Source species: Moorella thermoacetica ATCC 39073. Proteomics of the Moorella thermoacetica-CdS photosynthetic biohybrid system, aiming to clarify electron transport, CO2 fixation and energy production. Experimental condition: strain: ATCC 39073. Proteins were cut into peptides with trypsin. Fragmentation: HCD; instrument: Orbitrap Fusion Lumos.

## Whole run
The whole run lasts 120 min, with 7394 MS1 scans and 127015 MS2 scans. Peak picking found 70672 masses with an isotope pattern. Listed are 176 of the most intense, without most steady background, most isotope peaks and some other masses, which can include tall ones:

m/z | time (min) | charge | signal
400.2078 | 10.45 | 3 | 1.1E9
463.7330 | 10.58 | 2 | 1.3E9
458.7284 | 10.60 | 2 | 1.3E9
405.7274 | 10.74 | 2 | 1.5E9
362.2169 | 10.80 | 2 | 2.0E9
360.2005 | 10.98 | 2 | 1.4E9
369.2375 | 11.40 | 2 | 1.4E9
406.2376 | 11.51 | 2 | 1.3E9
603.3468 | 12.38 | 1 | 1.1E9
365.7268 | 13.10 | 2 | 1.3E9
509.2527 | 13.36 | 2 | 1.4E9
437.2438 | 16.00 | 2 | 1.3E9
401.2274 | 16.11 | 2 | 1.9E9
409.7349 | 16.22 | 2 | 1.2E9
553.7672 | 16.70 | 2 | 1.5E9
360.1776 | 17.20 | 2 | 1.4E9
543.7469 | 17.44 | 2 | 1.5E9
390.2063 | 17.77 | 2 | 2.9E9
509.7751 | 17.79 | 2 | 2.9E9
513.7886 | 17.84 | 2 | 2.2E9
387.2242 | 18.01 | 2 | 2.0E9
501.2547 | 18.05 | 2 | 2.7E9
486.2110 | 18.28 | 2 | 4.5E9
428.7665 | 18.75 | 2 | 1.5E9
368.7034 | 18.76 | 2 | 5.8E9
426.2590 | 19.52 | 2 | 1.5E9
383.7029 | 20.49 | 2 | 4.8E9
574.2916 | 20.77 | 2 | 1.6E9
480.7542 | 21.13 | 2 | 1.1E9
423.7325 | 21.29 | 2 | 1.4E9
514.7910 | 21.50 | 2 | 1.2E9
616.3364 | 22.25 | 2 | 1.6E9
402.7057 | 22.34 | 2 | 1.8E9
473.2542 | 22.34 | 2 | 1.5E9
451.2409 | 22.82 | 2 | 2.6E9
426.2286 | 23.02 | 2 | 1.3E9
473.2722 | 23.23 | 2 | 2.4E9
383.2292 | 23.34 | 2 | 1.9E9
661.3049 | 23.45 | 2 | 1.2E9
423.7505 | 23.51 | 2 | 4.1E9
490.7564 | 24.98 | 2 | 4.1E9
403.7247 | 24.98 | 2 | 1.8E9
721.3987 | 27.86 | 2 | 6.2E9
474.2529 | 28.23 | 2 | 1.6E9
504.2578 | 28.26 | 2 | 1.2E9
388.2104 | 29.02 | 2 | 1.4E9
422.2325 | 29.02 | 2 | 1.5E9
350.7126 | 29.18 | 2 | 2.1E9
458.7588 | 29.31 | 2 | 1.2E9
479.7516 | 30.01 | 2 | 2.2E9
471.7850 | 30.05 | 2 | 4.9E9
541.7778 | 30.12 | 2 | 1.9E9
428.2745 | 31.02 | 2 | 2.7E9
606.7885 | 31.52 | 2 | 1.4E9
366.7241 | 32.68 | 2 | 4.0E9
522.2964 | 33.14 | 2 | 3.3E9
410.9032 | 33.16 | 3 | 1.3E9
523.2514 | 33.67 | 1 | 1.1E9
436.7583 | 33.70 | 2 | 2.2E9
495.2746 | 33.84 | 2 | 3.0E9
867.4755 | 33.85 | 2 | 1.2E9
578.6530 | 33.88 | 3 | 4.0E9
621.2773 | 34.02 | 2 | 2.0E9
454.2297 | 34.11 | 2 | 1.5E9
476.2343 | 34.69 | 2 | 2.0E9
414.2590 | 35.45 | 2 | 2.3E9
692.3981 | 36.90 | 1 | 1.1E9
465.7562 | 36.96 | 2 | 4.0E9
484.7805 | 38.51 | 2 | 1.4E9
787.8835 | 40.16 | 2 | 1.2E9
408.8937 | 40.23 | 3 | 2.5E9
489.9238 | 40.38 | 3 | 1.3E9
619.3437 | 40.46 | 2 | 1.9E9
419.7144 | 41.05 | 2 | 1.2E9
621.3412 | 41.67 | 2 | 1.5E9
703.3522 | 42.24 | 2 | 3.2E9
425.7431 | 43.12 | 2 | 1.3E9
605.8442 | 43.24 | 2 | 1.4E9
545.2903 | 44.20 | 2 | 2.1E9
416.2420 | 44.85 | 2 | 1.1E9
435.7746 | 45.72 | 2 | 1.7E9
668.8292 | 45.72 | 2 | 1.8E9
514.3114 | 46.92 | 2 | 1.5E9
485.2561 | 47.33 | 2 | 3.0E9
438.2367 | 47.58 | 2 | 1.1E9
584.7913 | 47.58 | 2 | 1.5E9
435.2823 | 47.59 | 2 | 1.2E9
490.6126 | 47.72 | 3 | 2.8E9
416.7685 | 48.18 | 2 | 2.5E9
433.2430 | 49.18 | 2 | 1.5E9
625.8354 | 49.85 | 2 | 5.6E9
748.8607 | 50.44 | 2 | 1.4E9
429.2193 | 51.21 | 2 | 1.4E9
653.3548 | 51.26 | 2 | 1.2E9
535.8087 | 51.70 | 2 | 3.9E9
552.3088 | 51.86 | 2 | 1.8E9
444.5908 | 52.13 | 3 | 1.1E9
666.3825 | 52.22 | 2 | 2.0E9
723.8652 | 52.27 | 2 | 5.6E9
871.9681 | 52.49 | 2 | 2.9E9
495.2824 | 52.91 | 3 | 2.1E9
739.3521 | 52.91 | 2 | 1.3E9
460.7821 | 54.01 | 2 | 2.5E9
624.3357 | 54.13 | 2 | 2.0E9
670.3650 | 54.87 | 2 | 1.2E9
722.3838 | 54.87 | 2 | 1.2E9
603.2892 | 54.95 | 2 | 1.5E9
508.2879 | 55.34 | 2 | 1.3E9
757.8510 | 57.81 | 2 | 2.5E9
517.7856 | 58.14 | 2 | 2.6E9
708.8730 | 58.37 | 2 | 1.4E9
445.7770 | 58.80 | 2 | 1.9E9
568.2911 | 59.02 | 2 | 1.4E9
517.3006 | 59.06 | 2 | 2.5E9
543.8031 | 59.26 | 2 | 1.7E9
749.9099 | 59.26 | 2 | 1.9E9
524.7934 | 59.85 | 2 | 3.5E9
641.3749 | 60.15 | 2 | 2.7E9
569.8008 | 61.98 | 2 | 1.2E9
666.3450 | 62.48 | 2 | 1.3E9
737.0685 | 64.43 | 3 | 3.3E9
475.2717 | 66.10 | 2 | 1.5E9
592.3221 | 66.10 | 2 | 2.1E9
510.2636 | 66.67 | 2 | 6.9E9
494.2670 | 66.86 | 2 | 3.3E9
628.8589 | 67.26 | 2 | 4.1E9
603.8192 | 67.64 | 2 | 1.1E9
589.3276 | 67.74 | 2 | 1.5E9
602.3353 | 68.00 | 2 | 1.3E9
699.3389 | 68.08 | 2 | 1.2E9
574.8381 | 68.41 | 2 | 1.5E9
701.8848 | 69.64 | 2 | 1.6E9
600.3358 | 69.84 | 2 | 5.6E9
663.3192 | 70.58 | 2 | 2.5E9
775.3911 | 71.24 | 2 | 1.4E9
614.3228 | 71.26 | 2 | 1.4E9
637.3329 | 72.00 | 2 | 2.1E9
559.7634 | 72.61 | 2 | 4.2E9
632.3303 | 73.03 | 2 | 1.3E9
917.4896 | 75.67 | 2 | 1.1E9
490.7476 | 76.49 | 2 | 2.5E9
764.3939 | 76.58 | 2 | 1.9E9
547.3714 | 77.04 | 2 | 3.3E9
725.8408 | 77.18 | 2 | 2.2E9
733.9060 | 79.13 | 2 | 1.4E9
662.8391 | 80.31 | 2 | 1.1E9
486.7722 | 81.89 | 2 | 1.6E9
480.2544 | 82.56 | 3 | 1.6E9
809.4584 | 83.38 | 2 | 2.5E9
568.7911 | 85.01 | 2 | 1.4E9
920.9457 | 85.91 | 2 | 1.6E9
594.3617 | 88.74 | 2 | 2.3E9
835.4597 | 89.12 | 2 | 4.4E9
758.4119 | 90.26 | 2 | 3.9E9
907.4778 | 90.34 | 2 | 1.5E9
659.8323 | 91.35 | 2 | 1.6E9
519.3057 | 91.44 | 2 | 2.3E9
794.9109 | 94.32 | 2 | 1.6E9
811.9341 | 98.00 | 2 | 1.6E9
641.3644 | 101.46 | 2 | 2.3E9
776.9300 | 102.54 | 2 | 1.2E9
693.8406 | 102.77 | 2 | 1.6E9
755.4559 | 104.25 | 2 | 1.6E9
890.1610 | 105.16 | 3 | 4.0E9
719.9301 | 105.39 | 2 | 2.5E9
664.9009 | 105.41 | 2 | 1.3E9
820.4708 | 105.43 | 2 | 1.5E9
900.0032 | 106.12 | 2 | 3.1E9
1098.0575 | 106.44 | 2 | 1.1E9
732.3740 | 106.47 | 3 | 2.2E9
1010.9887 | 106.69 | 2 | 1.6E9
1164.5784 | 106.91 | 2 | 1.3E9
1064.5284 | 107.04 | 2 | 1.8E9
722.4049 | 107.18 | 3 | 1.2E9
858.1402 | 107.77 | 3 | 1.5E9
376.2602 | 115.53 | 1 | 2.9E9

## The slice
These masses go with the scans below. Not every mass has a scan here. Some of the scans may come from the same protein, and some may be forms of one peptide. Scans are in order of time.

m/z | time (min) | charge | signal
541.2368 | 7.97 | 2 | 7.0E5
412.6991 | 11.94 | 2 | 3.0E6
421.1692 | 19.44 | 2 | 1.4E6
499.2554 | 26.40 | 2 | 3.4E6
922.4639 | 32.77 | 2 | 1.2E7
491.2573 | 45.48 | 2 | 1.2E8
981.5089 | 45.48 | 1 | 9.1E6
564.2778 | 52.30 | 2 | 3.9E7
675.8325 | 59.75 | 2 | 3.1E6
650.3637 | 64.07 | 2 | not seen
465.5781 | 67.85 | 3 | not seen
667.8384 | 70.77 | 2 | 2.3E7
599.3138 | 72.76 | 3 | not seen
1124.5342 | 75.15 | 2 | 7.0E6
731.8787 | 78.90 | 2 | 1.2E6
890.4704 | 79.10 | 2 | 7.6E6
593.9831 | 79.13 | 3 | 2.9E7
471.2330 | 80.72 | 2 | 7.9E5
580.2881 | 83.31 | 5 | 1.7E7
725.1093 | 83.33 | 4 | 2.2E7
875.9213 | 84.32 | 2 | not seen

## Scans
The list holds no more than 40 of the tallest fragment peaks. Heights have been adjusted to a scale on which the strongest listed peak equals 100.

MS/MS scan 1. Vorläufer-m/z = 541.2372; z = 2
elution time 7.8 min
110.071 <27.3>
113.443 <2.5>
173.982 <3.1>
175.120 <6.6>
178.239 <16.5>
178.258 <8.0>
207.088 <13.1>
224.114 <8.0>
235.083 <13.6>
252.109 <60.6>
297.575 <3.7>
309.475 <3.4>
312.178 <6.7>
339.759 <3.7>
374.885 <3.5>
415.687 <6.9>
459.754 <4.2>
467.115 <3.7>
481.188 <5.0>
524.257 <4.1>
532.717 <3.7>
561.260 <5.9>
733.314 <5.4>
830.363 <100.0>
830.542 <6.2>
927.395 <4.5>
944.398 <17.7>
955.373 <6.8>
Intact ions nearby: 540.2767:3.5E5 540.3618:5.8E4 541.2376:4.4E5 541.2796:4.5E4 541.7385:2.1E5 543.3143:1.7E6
Ions assigned: 175.120 [y1] | 561.260 [y4] | 733.314 [y6] | 830.363 [y7] | 415.687 [y7^2+] | 944.398 [y8] | 252.109 [b2] | 927.395 [y8-NH3] | 235.083 [b2-NH3] | 224.114 [a2] | 532.717 [precursor-NH3^2+] | 110.071 [immonium H]
Call: HNPGDEEQR
Match probability: 90%
Could also be: nothing close
Protein: Nucleotidyltransferase domain protein (Maut_01680, A0A1D7XB33, Neomoorella thermoacetica)

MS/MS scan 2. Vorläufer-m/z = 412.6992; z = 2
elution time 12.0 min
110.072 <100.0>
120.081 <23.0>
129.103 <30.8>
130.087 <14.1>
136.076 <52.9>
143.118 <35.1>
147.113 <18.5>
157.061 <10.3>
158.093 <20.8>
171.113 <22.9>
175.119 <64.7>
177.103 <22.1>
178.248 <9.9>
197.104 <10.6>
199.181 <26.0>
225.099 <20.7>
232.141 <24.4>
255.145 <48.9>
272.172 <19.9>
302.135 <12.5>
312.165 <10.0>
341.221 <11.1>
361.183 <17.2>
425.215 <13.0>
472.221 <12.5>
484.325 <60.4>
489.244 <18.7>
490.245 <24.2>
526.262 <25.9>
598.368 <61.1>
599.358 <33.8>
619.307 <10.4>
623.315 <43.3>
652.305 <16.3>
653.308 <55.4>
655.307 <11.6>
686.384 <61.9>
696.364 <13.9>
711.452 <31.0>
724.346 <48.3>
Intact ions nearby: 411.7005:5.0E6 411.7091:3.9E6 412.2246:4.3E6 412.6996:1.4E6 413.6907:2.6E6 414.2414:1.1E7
Ions assigned: 175.119 [y1] | 425.215 [y3] | 526.262 [y4] | 623.315 [y5] | 312.165 [y5^2+] | 158.093 [y1-NH3] | 136.076 [immonium Y]
Call: SNPTSYR
Match probability: 75%
Could also be: nothing close
Protein: Nucleotidyltransferase domain protein (Maut_01680, A0A1D7XB33, Neomoorella thermoacetica), if the peptide is right

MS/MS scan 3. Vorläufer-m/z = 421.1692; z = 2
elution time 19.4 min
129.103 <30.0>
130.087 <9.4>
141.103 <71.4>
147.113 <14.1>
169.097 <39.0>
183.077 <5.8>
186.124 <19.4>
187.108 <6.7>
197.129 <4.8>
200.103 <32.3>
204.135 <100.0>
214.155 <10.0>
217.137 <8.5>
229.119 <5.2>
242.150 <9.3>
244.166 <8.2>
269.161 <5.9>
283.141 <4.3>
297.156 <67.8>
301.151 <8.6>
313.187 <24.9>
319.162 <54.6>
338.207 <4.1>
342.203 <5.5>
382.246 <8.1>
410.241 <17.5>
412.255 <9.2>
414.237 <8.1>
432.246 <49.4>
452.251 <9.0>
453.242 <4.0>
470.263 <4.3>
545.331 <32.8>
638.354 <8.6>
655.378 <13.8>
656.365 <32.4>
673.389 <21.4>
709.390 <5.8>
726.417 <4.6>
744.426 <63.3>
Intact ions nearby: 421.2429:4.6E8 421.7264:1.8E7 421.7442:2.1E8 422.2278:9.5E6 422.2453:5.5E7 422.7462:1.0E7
Ions assigned: nothing assigned
Call: unassigned
Some peaks fit a peptide that may have been co-isolated: PAQILDGK, charge 2, m/z 421.24; its peaks: 147.113 [y1] | 169.097 [b2] | 204.135 [y2] | 297.156 [b3] | 319.162 [y3] | 410.241 [b4] | 432.246 [y4] | 545.331 [y5] | 638.354 [b6] | 673.389 [y6] | 744.426 [y7]

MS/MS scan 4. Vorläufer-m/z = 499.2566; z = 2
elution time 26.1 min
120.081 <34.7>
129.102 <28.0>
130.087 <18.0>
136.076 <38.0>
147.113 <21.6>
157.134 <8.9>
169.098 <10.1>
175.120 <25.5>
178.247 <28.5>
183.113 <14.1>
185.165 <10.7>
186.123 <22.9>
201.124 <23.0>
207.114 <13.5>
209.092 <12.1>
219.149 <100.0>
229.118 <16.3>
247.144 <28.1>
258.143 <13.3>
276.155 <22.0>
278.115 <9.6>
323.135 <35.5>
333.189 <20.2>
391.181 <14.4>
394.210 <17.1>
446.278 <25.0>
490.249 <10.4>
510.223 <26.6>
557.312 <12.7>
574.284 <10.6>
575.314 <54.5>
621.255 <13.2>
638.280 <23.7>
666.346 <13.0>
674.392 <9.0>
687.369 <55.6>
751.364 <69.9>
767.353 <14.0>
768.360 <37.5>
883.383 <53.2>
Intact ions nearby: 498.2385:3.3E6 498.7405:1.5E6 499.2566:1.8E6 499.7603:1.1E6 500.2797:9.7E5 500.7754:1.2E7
Ions assigned: 147.113 [y1] | 276.155 [y2] | 510.223 [y4] | 638.280 [y5] | 751.364 [y6] | 247.144 [b2] | 575.314 [b5] | 129.102 [y1-H2O] | 130.087 [y1-NH3] | 258.143 [y2-H2O] | 574.284 [y5-CH4SO] | 621.255 [y5-NH3] | 687.369 [y6-CH4SO] | 557.312 [b5-H2O] | 219.149 [a2] | 490.249 [precursor-H2O^2+] | 120.081 [immonium F]
Call: FVLQSM(ox)EK
Match probability: 99%
Could also be: nothing close
Protein: Oxidoreductase FAD/NAD(P)-binding protein (Moth_0816, Q2RKA6)

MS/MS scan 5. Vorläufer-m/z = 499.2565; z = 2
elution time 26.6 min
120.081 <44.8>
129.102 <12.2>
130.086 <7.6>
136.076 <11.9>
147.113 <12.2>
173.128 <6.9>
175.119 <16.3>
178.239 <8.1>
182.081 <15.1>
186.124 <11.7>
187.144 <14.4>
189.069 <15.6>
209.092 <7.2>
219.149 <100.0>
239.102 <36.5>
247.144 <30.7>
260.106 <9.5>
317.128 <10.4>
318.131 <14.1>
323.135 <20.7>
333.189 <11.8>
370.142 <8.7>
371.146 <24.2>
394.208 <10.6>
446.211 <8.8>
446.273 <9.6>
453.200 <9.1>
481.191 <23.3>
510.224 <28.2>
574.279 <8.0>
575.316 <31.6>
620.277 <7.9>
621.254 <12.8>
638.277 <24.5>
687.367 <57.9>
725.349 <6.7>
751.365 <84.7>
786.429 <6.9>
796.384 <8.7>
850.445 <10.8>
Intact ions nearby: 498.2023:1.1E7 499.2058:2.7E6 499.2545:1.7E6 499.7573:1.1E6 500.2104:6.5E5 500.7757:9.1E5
The same precursor as scan 4 and at about the same time. Recurring here: that scan's b2, b5, y1, y4, y5 and y6.
Ions assigned: 147.113 [y1] | 510.224 [y4] | 638.277 [y5] | 751.365 [y6] | 850.445 [y7] | 247.144 [b2] | 575.316 [b5] | 129.102 [y1-H2O] | 130.086 [y1-NH3] | 574.279 [y5-CH4SO] | 620.277 [y5-H2O] | 621.254 [y5-NH3] | 687.367 [y6-CH4SO] | 219.149 [a2] | 120.081 [immonium F]
Call: FVLQSM(ox)EK
Match probability: 99%
Could also be: nothing close
Protein: Oxidoreductase FAD/NAD(P)-binding protein (Moth_0816, Q2RKA6)

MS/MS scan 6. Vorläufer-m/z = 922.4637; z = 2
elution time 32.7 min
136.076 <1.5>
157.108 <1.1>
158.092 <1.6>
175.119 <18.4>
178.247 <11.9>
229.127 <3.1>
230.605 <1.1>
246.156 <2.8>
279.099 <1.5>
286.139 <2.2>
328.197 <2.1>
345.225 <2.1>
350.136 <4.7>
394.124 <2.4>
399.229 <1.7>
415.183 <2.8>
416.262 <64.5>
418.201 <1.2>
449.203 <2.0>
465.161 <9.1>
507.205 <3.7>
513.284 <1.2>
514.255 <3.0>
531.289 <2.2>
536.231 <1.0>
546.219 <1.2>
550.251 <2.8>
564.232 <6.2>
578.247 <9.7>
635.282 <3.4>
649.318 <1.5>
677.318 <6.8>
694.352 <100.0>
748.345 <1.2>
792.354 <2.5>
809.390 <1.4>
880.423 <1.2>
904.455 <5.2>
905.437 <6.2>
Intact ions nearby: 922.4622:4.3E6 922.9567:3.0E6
Ions assigned: nothing assigned
Call: no confident match

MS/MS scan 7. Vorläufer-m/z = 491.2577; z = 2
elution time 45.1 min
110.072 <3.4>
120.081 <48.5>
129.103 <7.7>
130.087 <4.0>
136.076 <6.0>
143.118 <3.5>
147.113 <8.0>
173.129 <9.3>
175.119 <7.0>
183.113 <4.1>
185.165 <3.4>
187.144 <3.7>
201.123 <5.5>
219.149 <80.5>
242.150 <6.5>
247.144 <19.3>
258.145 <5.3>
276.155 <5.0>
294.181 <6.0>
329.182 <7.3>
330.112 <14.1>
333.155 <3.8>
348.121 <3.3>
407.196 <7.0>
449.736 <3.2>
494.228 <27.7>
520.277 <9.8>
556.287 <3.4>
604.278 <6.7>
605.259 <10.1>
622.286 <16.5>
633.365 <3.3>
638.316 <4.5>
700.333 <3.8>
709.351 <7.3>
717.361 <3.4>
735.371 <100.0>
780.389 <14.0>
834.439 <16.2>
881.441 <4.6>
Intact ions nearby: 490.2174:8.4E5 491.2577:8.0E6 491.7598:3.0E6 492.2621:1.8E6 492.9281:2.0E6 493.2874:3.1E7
Against scan 5, this peptide measures about 16.00 Da lighter. The peaks in common include scan 5's b2 and y1. Moved by the same mass: that scan's y4 to 494.228, y5 to 622.286, y6 to 735.371, y7 to 834.439.
Ions assigned: 147.113 [y1] | 276.155 [y2] | 407.196 [y3] | 494.228 [y4] | 622.286 [y5] | 735.371 [y6] | 834.439 [y7] | 247.144 [b2] | 129.103 [y1-H2O] | 130.087 [y1-NH3] | 258.145 [y2-H2O] | 604.278 [y5-H2O] | 605.259 [y5-NH3] | 717.361 [y6-H2O] | 219.149 [a2] | 242.150 [LQ internal] | 329.182 [LQS internal] | 330.112 [SME-H2O internal] | 348.121 [SME internal] | 120.081 [immonium F]
Call: FVLQSMEK
Match probability: 99%
Could also be: nothing close
Protein: Oxidoreductase FAD/NAD(P)-binding protein (Moth_0816, Q2RKA6)
Another precursor seems to contribute: VTAAADFTGK, charge 2, m/z 490.76; its peaks: 201.123 [b2] | 638.316 [y6] | 709.351 [y7] | 780.389 [y8] | 881.441 [y9]

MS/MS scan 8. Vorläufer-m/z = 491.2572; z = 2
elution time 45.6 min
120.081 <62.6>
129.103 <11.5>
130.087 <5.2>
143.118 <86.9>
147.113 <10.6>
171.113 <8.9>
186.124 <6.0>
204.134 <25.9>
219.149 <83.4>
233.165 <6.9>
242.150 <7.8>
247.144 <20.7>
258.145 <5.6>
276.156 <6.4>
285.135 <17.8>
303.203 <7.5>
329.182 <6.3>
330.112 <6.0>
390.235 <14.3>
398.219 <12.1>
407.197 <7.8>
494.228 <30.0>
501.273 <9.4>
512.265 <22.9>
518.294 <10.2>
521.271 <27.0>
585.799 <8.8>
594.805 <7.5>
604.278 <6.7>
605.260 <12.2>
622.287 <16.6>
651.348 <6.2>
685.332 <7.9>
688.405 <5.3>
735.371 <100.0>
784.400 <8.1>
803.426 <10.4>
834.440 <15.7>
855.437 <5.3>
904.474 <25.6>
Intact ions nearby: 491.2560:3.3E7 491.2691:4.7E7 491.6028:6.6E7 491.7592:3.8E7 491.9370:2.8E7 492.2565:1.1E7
The same precursor as scan 7 and at about the same time. The peaks in common include scan 7's b2, y1, y2, y3, y4, y5, y6 and y7.
Ions assigned: 147.113 [y1] | 276.156 [y2] | 407.197 [y3] | 494.228 [y4] | 622.287 [y5] | 735.371 [y6] | 834.440 [y7] | 247.144 [b2] | 129.103 [y1-H2O] | 130.087 [y1-NH3] | 258.145 [y2-H2O] | 604.278 [y5-H2O] | 605.260 [y5-NH3] | 219.149 [a2] | 242.150 [LQ internal] | 329.182 [LQS internal] | 120.081 [immonium F]
Call: FVLQSMEK
Match probability: 99%
Could also be: nothing close
Protein: Oxidoreductase FAD/NAD(P)-binding protein (Moth_0816, Q2RKA6)
Another precursor seems to contribute: GIIFHTDAVQSVGK, charge 3, m/z 491.27; its peaks: 171.113 [b2] | 204.134 [y2] | 303.203 [y3] | 390.235 [y4] | 518.294 [y5] | 784.400 [b7] | 803.426 [y8] | 855.437 [b8] | 904.474 [y9]

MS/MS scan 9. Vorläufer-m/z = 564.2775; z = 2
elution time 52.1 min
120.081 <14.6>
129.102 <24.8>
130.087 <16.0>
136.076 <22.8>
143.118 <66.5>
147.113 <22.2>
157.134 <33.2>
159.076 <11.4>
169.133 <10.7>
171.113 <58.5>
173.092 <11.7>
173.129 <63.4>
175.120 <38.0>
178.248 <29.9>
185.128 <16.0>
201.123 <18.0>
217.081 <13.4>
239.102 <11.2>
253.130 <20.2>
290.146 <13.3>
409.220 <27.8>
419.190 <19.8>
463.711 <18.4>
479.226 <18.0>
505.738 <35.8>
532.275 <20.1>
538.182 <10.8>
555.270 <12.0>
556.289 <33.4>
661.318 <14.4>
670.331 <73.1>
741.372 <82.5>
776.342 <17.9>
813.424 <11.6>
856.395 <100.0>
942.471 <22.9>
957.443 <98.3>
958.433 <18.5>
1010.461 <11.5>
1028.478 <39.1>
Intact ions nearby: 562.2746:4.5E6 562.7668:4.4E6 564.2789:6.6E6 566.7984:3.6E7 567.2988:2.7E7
Ions assigned: nothing assigned
Call: not identified

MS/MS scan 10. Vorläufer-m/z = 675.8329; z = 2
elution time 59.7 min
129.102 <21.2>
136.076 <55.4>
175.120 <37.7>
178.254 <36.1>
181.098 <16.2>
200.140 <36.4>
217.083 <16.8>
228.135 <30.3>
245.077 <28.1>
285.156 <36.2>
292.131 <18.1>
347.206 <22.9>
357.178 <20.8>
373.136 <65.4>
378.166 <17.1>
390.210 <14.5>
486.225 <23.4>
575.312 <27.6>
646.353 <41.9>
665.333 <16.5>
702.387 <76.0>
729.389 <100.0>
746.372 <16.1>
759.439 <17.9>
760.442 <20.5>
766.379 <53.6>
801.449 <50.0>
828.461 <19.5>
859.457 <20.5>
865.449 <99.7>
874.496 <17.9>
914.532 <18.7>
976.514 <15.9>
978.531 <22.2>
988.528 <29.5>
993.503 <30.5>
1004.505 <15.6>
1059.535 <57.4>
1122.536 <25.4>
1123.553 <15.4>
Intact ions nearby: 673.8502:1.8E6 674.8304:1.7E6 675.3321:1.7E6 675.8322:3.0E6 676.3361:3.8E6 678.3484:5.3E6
Ions assigned: 175.120 [y1] | 665.333 [y5] | 766.379 [y6] | 865.449 [y7] | 978.531 [y8] | 245.077 [b2] | 373.136 [b3] | 486.225 [b4] | 801.449 [y7-CH4SO] | 914.532 [y8-CH4SO] | 217.083 [a2]
Call: DEQIVTTLEM(ox)R
Match probability: 99%
Could also be: nothing close
Protein: Oxidoreductase FAD/NAD(P)-binding protein (Moth_0816, Q2RKA6)

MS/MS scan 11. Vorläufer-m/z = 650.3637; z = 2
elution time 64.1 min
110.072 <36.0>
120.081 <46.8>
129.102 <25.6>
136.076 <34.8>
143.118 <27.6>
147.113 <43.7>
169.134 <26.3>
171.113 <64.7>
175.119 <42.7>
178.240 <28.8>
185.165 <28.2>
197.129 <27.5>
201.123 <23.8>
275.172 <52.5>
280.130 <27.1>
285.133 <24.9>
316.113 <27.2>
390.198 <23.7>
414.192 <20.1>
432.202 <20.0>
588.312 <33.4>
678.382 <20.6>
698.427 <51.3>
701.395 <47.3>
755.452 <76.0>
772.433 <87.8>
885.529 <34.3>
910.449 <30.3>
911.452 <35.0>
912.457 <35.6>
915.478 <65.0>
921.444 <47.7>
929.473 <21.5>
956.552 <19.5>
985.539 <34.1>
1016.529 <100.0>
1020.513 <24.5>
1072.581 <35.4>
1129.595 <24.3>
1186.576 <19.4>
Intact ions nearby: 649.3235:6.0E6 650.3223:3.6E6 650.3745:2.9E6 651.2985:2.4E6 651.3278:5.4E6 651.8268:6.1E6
Ions assigned: 147.113 [y1] | 698.427 [y6] | 755.452 [y7] | 915.478 [y8] | 1016.529 [y9] | 171.113 [b2] | 129.102 [y1-H2O] | 143.118 [a2]
Call: VAITC(cam)GPPIMIK
Match probability: 99%
Could also be: nothing close
Protein: Oxidoreductase FAD/NAD(P)-binding protein (Moth_0816, Q2RKA6)
Another precursor seems to contribute: VDEALAIEAAAAR, charge 2, m/z 650.35; its peaks: 175.119 [y1] | 588.312 [y6] | 701.395 [y7] | 772.433 [y8] | 956.552 [y10]

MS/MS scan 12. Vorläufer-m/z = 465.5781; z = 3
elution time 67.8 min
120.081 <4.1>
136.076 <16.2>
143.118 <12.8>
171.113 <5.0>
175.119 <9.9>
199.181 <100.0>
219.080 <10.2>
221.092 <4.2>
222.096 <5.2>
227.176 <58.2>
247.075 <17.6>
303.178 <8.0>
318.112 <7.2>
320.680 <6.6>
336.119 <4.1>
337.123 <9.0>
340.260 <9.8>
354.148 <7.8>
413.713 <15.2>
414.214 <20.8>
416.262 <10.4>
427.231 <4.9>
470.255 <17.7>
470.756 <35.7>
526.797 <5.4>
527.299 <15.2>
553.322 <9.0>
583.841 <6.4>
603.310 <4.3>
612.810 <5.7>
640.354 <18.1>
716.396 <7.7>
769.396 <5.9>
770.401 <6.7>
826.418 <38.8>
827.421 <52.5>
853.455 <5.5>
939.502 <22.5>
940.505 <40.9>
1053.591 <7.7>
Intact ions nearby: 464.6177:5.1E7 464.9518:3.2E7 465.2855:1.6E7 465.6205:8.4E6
Ions assigned: 175.119 [y1] | 603.310 [y5] | 716.396 [y6] | 853.455 [y7] | 427.231 [y7^2+] | 612.810 [y10^2+] | 171.113 [b2] | 143.118 [a2]
Call: GLANWHLEDAIR
Match probability: 90%
Could also be: nothing close
Protein: Nucleotidyltransferase domain protein (Maut_01680, A0A1D7XB33, Neomoorella thermoacetica)
Another precursor seems to contribute: LLLLLGESHLQR, charge 3, m/z 464.62; its peaks: 227.176 [b2] | 303.178 [y2] | 340.260 [b3] | 416.262 [y3] | 553.322 [y4] | 640.354 [y5] | 769.396 [y6] | 826.418 [y7] | 939.502 [y8]

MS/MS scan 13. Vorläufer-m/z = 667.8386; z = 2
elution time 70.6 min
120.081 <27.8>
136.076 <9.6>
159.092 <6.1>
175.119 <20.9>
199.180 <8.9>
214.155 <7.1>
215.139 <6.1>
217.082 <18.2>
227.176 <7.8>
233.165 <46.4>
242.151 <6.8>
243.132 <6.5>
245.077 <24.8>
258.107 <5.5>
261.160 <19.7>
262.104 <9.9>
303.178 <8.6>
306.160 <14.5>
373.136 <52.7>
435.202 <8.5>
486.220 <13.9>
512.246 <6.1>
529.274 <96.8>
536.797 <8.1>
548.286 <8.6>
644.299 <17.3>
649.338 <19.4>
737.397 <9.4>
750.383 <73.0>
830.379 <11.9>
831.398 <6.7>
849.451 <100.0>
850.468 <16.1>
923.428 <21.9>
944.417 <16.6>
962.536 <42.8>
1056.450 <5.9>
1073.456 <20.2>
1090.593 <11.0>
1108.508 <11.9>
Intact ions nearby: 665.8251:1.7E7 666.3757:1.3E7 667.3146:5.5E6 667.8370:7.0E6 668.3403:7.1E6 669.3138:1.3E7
Relative to scan 10, the neutral mass is about 15.99 Da lighter. Recurring here: that scan's b2, b3, b4 and y1. Moved by the same mass: that scan's y5 to 649.338, y6 to 750.383, y7 to 849.451, y8 to 962.536.
Ions assigned: 175.119 [y1] | 306.160 [y2] | 435.202 [y3] | 548.286 [y4] | 649.338 [y5] | 750.383 [y6] | 849.451 [y7] | 962.536 [y8] | 1090.593 [y9] | 245.077 [b2] | 373.136 [b3] | 486.220 [b4] | 536.797 [y9-H2O^2+] | 217.082 [a2] | 214.155 [QI-CO internal] | 215.139 [TL internal] | 242.151 [QI internal] | 243.132 [LE internal] | 258.107 [EQ internal]
Call: DEQIVTTLEMR
Match probability: 99%
Could also be: nothing close
Protein: Oxidoreductase FAD/NAD(P)-binding protein (Moth_0816, Q2RKA6)
Another precursor seems to contribute: FLENWDPEGAR, charge 2, m/z 667.31; its peaks: 261.160 [b2] | 303.178 [y3] | 529.274 [y5] | 644.299 [y6] | 830.379 [y7] | 944.417 [y8]

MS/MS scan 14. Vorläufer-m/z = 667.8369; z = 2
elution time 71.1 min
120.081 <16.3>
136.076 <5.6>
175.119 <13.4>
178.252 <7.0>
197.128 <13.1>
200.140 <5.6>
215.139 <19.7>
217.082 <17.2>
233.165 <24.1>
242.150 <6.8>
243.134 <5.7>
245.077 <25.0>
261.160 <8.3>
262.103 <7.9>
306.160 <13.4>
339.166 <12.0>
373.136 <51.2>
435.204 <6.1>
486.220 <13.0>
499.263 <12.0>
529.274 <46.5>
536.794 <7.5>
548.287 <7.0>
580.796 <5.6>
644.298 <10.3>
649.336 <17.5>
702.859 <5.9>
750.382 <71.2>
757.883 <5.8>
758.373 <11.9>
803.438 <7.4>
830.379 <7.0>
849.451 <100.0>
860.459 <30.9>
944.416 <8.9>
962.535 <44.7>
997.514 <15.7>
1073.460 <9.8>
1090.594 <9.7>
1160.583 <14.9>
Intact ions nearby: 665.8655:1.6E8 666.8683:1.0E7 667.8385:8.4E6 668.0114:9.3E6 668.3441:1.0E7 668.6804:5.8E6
Same precursor as scan 13 and at about the same time. The peaks in common include that scan's y2, y3, y4, y5, y6, y7, y8 and y9.
Ions assigned: 175.119 [y1] | 306.160 [y2] | 435.204 [y3] | 548.287 [y4] | 649.336 [y5] | 750.382 [y6] | 849.451 [y7] | 962.535 [y8] | 1090.594 [y9] | 245.077 [b2] | 373.136 [b3] | 486.220 [b4] | 536.794 [y9-H2O^2+] | 217.082 [a2] | 197.128 [TL-H2O internal] | 215.139 [TL internal] | 242.150 [QI internal] | 243.134 [LE internal]
Call: DEQIVTTLEMR
Match probability: 99%
Could also be: nothing close
Protein: Oxidoreductase FAD/NAD(P)-binding protein (Moth_0816, Q2RKA6)
Another precursor seems to contribute: FLENWDPEGAR, charge 2, m/z 667.31; its peaks: 261.160 [b2] | 529.274 [y5] | 644.298 [y6] | 830.379 [y7] | 1073.460 [y9]

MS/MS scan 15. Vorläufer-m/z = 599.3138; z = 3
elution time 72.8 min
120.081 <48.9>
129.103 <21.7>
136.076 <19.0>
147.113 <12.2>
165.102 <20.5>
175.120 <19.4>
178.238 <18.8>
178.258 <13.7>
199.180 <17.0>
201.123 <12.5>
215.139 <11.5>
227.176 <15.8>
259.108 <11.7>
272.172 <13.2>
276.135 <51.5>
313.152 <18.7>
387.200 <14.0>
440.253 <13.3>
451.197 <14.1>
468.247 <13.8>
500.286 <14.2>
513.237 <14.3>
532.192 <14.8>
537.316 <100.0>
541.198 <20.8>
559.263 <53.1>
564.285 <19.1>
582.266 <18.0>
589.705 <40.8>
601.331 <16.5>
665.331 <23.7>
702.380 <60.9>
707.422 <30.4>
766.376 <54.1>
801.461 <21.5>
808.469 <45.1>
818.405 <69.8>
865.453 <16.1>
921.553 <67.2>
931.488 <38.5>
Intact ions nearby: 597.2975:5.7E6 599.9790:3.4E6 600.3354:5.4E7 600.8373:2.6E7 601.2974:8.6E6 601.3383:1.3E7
Against scan 10, this peptide measures about 445.27 Da heavier. The peaks in common include that scan's y1, y5, y6 and y7. Shifted by that mass: scan 10's b3 to 818.405 (b7 here), b4 to 931.488 (b8 here).
Ions assigned: 175.120 [y1] | 451.197 [y3] | 564.285 [y4] | 665.331 [y5] | 766.376 [y6] | 865.453 [y7] | 818.405 [b7] | 931.488 [b8] | 387.200 [y3-CH4SO] | 500.286 [y4-CH4SO] | 601.331 [y5-CH4SO] | 702.380 [y6-CH4SO] | 120.081 [immonium F]
Call: LGFKDEQIVTTLEM(ox)R
Match probability: 99%
Could also be: nothing close
Protein: Oxidoreductase FAD/NAD(P)-binding protein (Moth_0816, Q2RKA6)

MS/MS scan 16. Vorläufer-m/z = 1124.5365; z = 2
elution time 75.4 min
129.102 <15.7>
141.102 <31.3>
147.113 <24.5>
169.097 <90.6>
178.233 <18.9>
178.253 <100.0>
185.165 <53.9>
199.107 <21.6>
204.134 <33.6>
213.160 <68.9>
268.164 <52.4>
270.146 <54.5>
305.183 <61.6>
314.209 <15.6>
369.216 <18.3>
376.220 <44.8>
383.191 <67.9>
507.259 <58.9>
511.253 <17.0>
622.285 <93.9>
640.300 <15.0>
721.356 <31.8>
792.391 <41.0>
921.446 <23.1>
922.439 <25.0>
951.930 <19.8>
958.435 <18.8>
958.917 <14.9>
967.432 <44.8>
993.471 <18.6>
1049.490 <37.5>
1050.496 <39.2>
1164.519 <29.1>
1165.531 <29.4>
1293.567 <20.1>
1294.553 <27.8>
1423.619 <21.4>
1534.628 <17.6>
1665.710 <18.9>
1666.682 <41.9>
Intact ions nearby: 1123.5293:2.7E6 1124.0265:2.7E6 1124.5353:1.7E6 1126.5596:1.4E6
Ions assigned: nothing assigned
Call: unknown
Some peaks fit a peptide that may have been co-isolated: LVTPAVDQEEDGAEAVDMATGK, charge 2, m/z 1123.53; its peaks: 147.113 [y1] | 204.134 [y2] | 213.160 [b2] | 305.183 [y3] | 314.209 [b3] | 376.220 [y4] | 507.259 [y5] | 622.285 [y6] | 721.356 [y7] | 792.391 [y8] | 1049.490 [y11] | 1164.519 [y12] | 1293.567 [y13]

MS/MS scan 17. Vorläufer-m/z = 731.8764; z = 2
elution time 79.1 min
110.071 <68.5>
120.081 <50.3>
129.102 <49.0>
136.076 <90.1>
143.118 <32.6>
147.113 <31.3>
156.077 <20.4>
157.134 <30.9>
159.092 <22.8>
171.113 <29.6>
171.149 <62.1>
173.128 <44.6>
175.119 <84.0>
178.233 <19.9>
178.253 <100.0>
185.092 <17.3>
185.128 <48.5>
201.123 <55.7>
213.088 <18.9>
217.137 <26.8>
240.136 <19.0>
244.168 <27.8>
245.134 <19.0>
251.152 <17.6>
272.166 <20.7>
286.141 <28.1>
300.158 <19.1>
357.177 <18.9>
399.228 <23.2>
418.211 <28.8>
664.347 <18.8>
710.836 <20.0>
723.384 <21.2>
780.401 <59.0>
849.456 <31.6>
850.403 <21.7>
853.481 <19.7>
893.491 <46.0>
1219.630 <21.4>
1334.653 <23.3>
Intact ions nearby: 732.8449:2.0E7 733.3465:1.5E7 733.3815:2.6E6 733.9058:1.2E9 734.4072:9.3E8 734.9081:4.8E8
Ions assigned: 175.119 [y1] | 849.456 [y7] | 1219.630 [y10] | 1334.653 [y11]
Call: KDEQIVTTLEMR
Match probability: 70%
Could also be: nothing close
Protein: Oxidoreductase FAD/NAD(P)-binding protein (Moth_0816, Q2RKA6), if the peptide is right

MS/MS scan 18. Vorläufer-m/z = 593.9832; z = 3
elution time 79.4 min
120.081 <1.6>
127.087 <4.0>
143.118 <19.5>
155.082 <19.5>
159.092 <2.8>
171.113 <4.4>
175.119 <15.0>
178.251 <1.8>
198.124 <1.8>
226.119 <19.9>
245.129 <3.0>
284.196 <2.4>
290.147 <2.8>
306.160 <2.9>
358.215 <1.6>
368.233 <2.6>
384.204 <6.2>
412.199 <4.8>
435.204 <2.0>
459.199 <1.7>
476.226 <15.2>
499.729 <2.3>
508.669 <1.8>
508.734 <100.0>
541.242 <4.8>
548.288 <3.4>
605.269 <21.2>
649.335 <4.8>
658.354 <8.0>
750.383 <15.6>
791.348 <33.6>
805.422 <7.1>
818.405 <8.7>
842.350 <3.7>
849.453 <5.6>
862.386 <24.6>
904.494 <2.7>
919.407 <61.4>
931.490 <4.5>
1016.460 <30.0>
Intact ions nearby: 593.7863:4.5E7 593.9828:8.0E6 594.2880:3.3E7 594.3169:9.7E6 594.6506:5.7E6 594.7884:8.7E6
Relative to scan 15, the neutral mass is about 15.99 Da lighter. Shared peaks include that scan's b7, b8 and y1. Shifted by that mass: scan 15's y3 to 435.204, y4 to 548.288, y5 to 649.335, y6 to 750.383, y7 to 849.453.
Ions assigned: 175.119 [y1] | 306.160 [y2] | 435.204 [y3] | 548.288 [y4] | 649.335 [y5] | 750.383 [y6] | 849.453 [y7] | 805.422 [y13^2+] | 171.113 [b2] | 818.405 [b7] | 931.490 [b8] | 143.118 [a2] | 120.081 [immonium F]
Call: LGFKDEQIVTTLEMR
Match probability: 99%
Could also be: nothing close
Protein: Oxidoreductase FAD/NAD(P)-binding protein (Moth_0816, Q2RKA6)
Another precursor seems to contribute: GLPGAWEWDR, charge 2, m/z 593.79; its peaks: 290.147 [y2] | 476.226 [y3] | 605.269 [y4] | 791.348 [y5] | 862.386 [y6] | 919.407 [y7] | 1016.460 [y8]

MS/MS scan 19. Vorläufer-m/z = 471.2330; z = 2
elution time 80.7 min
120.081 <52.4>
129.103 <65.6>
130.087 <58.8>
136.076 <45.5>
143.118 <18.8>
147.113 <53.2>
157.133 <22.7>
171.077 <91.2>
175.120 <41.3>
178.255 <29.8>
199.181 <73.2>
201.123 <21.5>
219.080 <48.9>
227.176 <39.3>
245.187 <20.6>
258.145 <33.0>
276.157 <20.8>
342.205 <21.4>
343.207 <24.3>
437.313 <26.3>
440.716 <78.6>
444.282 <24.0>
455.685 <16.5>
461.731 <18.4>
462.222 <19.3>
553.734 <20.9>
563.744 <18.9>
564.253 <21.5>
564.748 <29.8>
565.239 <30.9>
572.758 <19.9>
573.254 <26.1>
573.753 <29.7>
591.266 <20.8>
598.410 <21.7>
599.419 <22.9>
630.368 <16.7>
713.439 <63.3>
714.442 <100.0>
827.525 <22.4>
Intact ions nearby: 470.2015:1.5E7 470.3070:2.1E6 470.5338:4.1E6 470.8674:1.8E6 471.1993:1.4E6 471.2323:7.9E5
Ions assigned: nothing assigned
Call: none found

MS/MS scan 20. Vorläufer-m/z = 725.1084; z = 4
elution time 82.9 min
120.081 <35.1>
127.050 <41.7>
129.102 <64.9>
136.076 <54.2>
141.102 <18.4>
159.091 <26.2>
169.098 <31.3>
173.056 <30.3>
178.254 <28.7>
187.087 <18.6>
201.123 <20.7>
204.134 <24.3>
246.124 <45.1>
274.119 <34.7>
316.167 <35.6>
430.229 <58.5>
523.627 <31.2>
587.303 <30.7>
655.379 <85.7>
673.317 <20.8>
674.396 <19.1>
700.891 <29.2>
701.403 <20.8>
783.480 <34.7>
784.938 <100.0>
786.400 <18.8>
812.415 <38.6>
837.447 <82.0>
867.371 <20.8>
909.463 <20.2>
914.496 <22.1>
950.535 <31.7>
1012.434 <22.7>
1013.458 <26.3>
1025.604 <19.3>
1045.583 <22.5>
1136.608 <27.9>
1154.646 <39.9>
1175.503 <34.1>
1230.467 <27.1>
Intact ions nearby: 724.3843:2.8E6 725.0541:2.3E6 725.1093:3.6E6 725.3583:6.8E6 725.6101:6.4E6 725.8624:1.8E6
Ions assigned: 204.134 [y2] | 430.229 [y4] | 655.379 [y6] | 783.480 [y7] | 1025.604 [y9] | 1154.646 [y10] | 700.891 [y12^2+] | 784.938 [y14^2+] | 523.627 [y14^3+] | 173.056 [b2] | 1230.467 [b11] | 129.102 [y1-H2O] | 316.167 [PAF internal] | 673.317 [PAFVEE internal] | 120.081 [immonium F] | 159.091 [immonium W]
Call: GDDTWQGHEGFVPAFVEELKPKPEGK
Match probability: 90%
Could also be: nothing close
Protein: Oxidoreductase FAD/NAD(P)-binding protein (Moth_0816, Q2RKA6)

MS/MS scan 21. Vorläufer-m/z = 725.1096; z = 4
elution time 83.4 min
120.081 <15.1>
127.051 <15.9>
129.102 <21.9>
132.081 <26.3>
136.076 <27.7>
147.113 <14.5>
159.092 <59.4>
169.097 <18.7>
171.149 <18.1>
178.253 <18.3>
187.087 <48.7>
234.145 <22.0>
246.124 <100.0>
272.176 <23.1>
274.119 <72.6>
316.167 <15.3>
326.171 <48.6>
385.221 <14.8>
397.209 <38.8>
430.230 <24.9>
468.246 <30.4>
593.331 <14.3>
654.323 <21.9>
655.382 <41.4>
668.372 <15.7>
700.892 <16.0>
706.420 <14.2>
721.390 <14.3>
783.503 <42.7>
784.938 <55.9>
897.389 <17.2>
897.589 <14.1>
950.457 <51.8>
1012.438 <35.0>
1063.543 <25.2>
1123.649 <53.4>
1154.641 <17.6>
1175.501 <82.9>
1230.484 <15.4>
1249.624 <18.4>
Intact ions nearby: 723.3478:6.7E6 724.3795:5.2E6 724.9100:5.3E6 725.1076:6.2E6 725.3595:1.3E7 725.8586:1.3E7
Same precursor as scan 20 and at about the same time. Shared peaks include scan 20's b11, y4, y6, y10, y12^2+ and y14^2+.
Ions assigned: 147.113 [y1] | 430.230 [y4] | 655.382 [y6] | 1154.641 [y10] | 700.892 [y12^2+] | 784.938 [y14^2+] | 1230.484 [b11] | 129.102 [y1-H2O] | 316.167 [PAF internal] | 120.081 [immonium F] | 159.092 [immonium W]
Call: GDDTWQGHEGFVPAFVEELKPKPEGK
Match probability: 90%
Could also be: nothing close
Protein: Oxidoreductase FAD/NAD(P)-binding protein (Moth_0816, Q2RKA6)
Another precursor seems to contribute: VVWINDAGEFAVK, charge 2, m/z 724.38; its peaks: 385.221 [b3] | 593.331 [y5] | 721.390 [y7] | 950.457 [y9] | 1063.543 [y10] | 1249.624 [y11]

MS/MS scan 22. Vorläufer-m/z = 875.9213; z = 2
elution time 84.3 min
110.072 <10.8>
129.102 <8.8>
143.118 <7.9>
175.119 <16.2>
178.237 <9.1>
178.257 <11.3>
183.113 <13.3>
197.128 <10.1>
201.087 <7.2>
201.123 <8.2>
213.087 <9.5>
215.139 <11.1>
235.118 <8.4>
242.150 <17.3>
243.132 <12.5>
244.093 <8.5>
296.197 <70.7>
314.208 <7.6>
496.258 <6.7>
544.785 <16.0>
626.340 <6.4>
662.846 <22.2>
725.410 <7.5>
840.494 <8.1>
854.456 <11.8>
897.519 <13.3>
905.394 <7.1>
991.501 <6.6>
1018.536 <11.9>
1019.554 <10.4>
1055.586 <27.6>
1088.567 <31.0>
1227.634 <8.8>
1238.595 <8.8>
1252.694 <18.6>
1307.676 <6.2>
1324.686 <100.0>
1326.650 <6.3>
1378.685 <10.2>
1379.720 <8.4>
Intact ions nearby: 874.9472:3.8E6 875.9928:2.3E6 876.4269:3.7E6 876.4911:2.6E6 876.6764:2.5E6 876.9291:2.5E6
Ions assigned: 1378.685 [y12] | 244.093 [b3] | 129.102 [y1-H2O]
Call: GDAEPDSDYDVLILTK
Match probability: 55%
Could also be: nothing close
Protein: Nucleotidyltransferase domain protein (Maut_01680, A0A1D7XB33, Neomoorella thermoacetica), if the peptide is right

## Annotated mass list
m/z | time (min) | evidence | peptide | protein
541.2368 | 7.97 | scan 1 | HNPGDEEQR | Nucleotidyltransferase domain protein (A0A1D7XB33)
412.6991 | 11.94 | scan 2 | SNPTSYR (uncertain) | Nucleotidyltransferase domain protein (A0A1D7XB33), if the peptide is right
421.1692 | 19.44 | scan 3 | unknown | -
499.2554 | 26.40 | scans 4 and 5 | FVLQSM(ox)EK | Oxidoreductase FAD/NAD(P)-binding protein (Q2RKA6)
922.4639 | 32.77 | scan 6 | unknown | -
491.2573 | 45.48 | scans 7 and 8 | FVLQSMEK | Oxidoreductase FAD/NAD(P)-binding protein (Q2RKA6)
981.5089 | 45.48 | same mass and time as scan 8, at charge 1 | FVLQSMEK | Oxidoreductase FAD/NAD(P)-binding protein (Q2RKA6)
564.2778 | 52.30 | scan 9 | unknown | -
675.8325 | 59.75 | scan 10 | DEQIVTTLEM(ox)R | Oxidoreductase FAD/NAD(P)-binding protein (Q2RKA6)
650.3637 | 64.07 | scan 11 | VAITC(cam)GPPIMIK | Oxidoreductase FAD/NAD(P)-binding protein (Q2RKA6)
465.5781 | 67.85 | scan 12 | GLANWHLEDAIR | Nucleotidyltransferase domain protein (A0A1D7XB33)
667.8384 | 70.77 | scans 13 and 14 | DEQIVTTLEMR | Oxidoreductase FAD/NAD(P)-binding protein (Q2RKA6)
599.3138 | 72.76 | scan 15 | LGFKDEQIVTTLEM(ox)R | Oxidoreductase FAD/NAD(P)-binding protein (Q2RKA6)
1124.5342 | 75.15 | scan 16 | unknown | -
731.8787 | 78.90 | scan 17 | KDEQIVTTLEMR (uncertain) | Oxidoreductase FAD/NAD(P)-binding protein (Q2RKA6), if the peptide is right
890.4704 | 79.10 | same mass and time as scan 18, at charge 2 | LGFKDEQIVTTLEMR | Oxidoreductase FAD/NAD(P)-binding protein (Q2RKA6)
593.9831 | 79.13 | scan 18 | LGFKDEQIVTTLEMR | Oxidoreductase FAD/NAD(P)-binding protein (Q2RKA6)
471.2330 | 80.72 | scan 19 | unknown | -
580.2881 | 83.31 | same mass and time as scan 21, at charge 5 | GDDTWQGHEGFVPAFVEELKPKPEGK | Oxidoreductase FAD/NAD(P)-binding protein (Q2RKA6)
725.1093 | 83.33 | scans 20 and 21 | GDDTWQGHEGFVPAFVEELKPKPEGK | Oxidoreductase FAD/NAD(P)-binding protein (Q2RKA6)
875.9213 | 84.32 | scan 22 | GDAEPDSDYDVLILTK (uncertain) | Nucleotidyltransferase domain protein (A0A1D7XB33), if the peptide is right

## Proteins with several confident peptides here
- Scans 1 and 12: 2 peptides of Nucleotidyltransferase domain protein (Maut_01680, A0A1D7XB33, Neomoorella thermoacetica). These scans cover residues 24-32 and 75-86 of its 131 residues. Scans 2 and 22 may belong here too.
- Scans 4, 5, 7, 8, 10, 11, 13, 14, 15, 18, 20 and 21: 5 peptides of Oxidoreductase FAD/NAD(P)-binding protein (Moth_0816, Q2RKA6). These scans cover residues 179-239 of its 276 residues. Scan 17 may belong here too.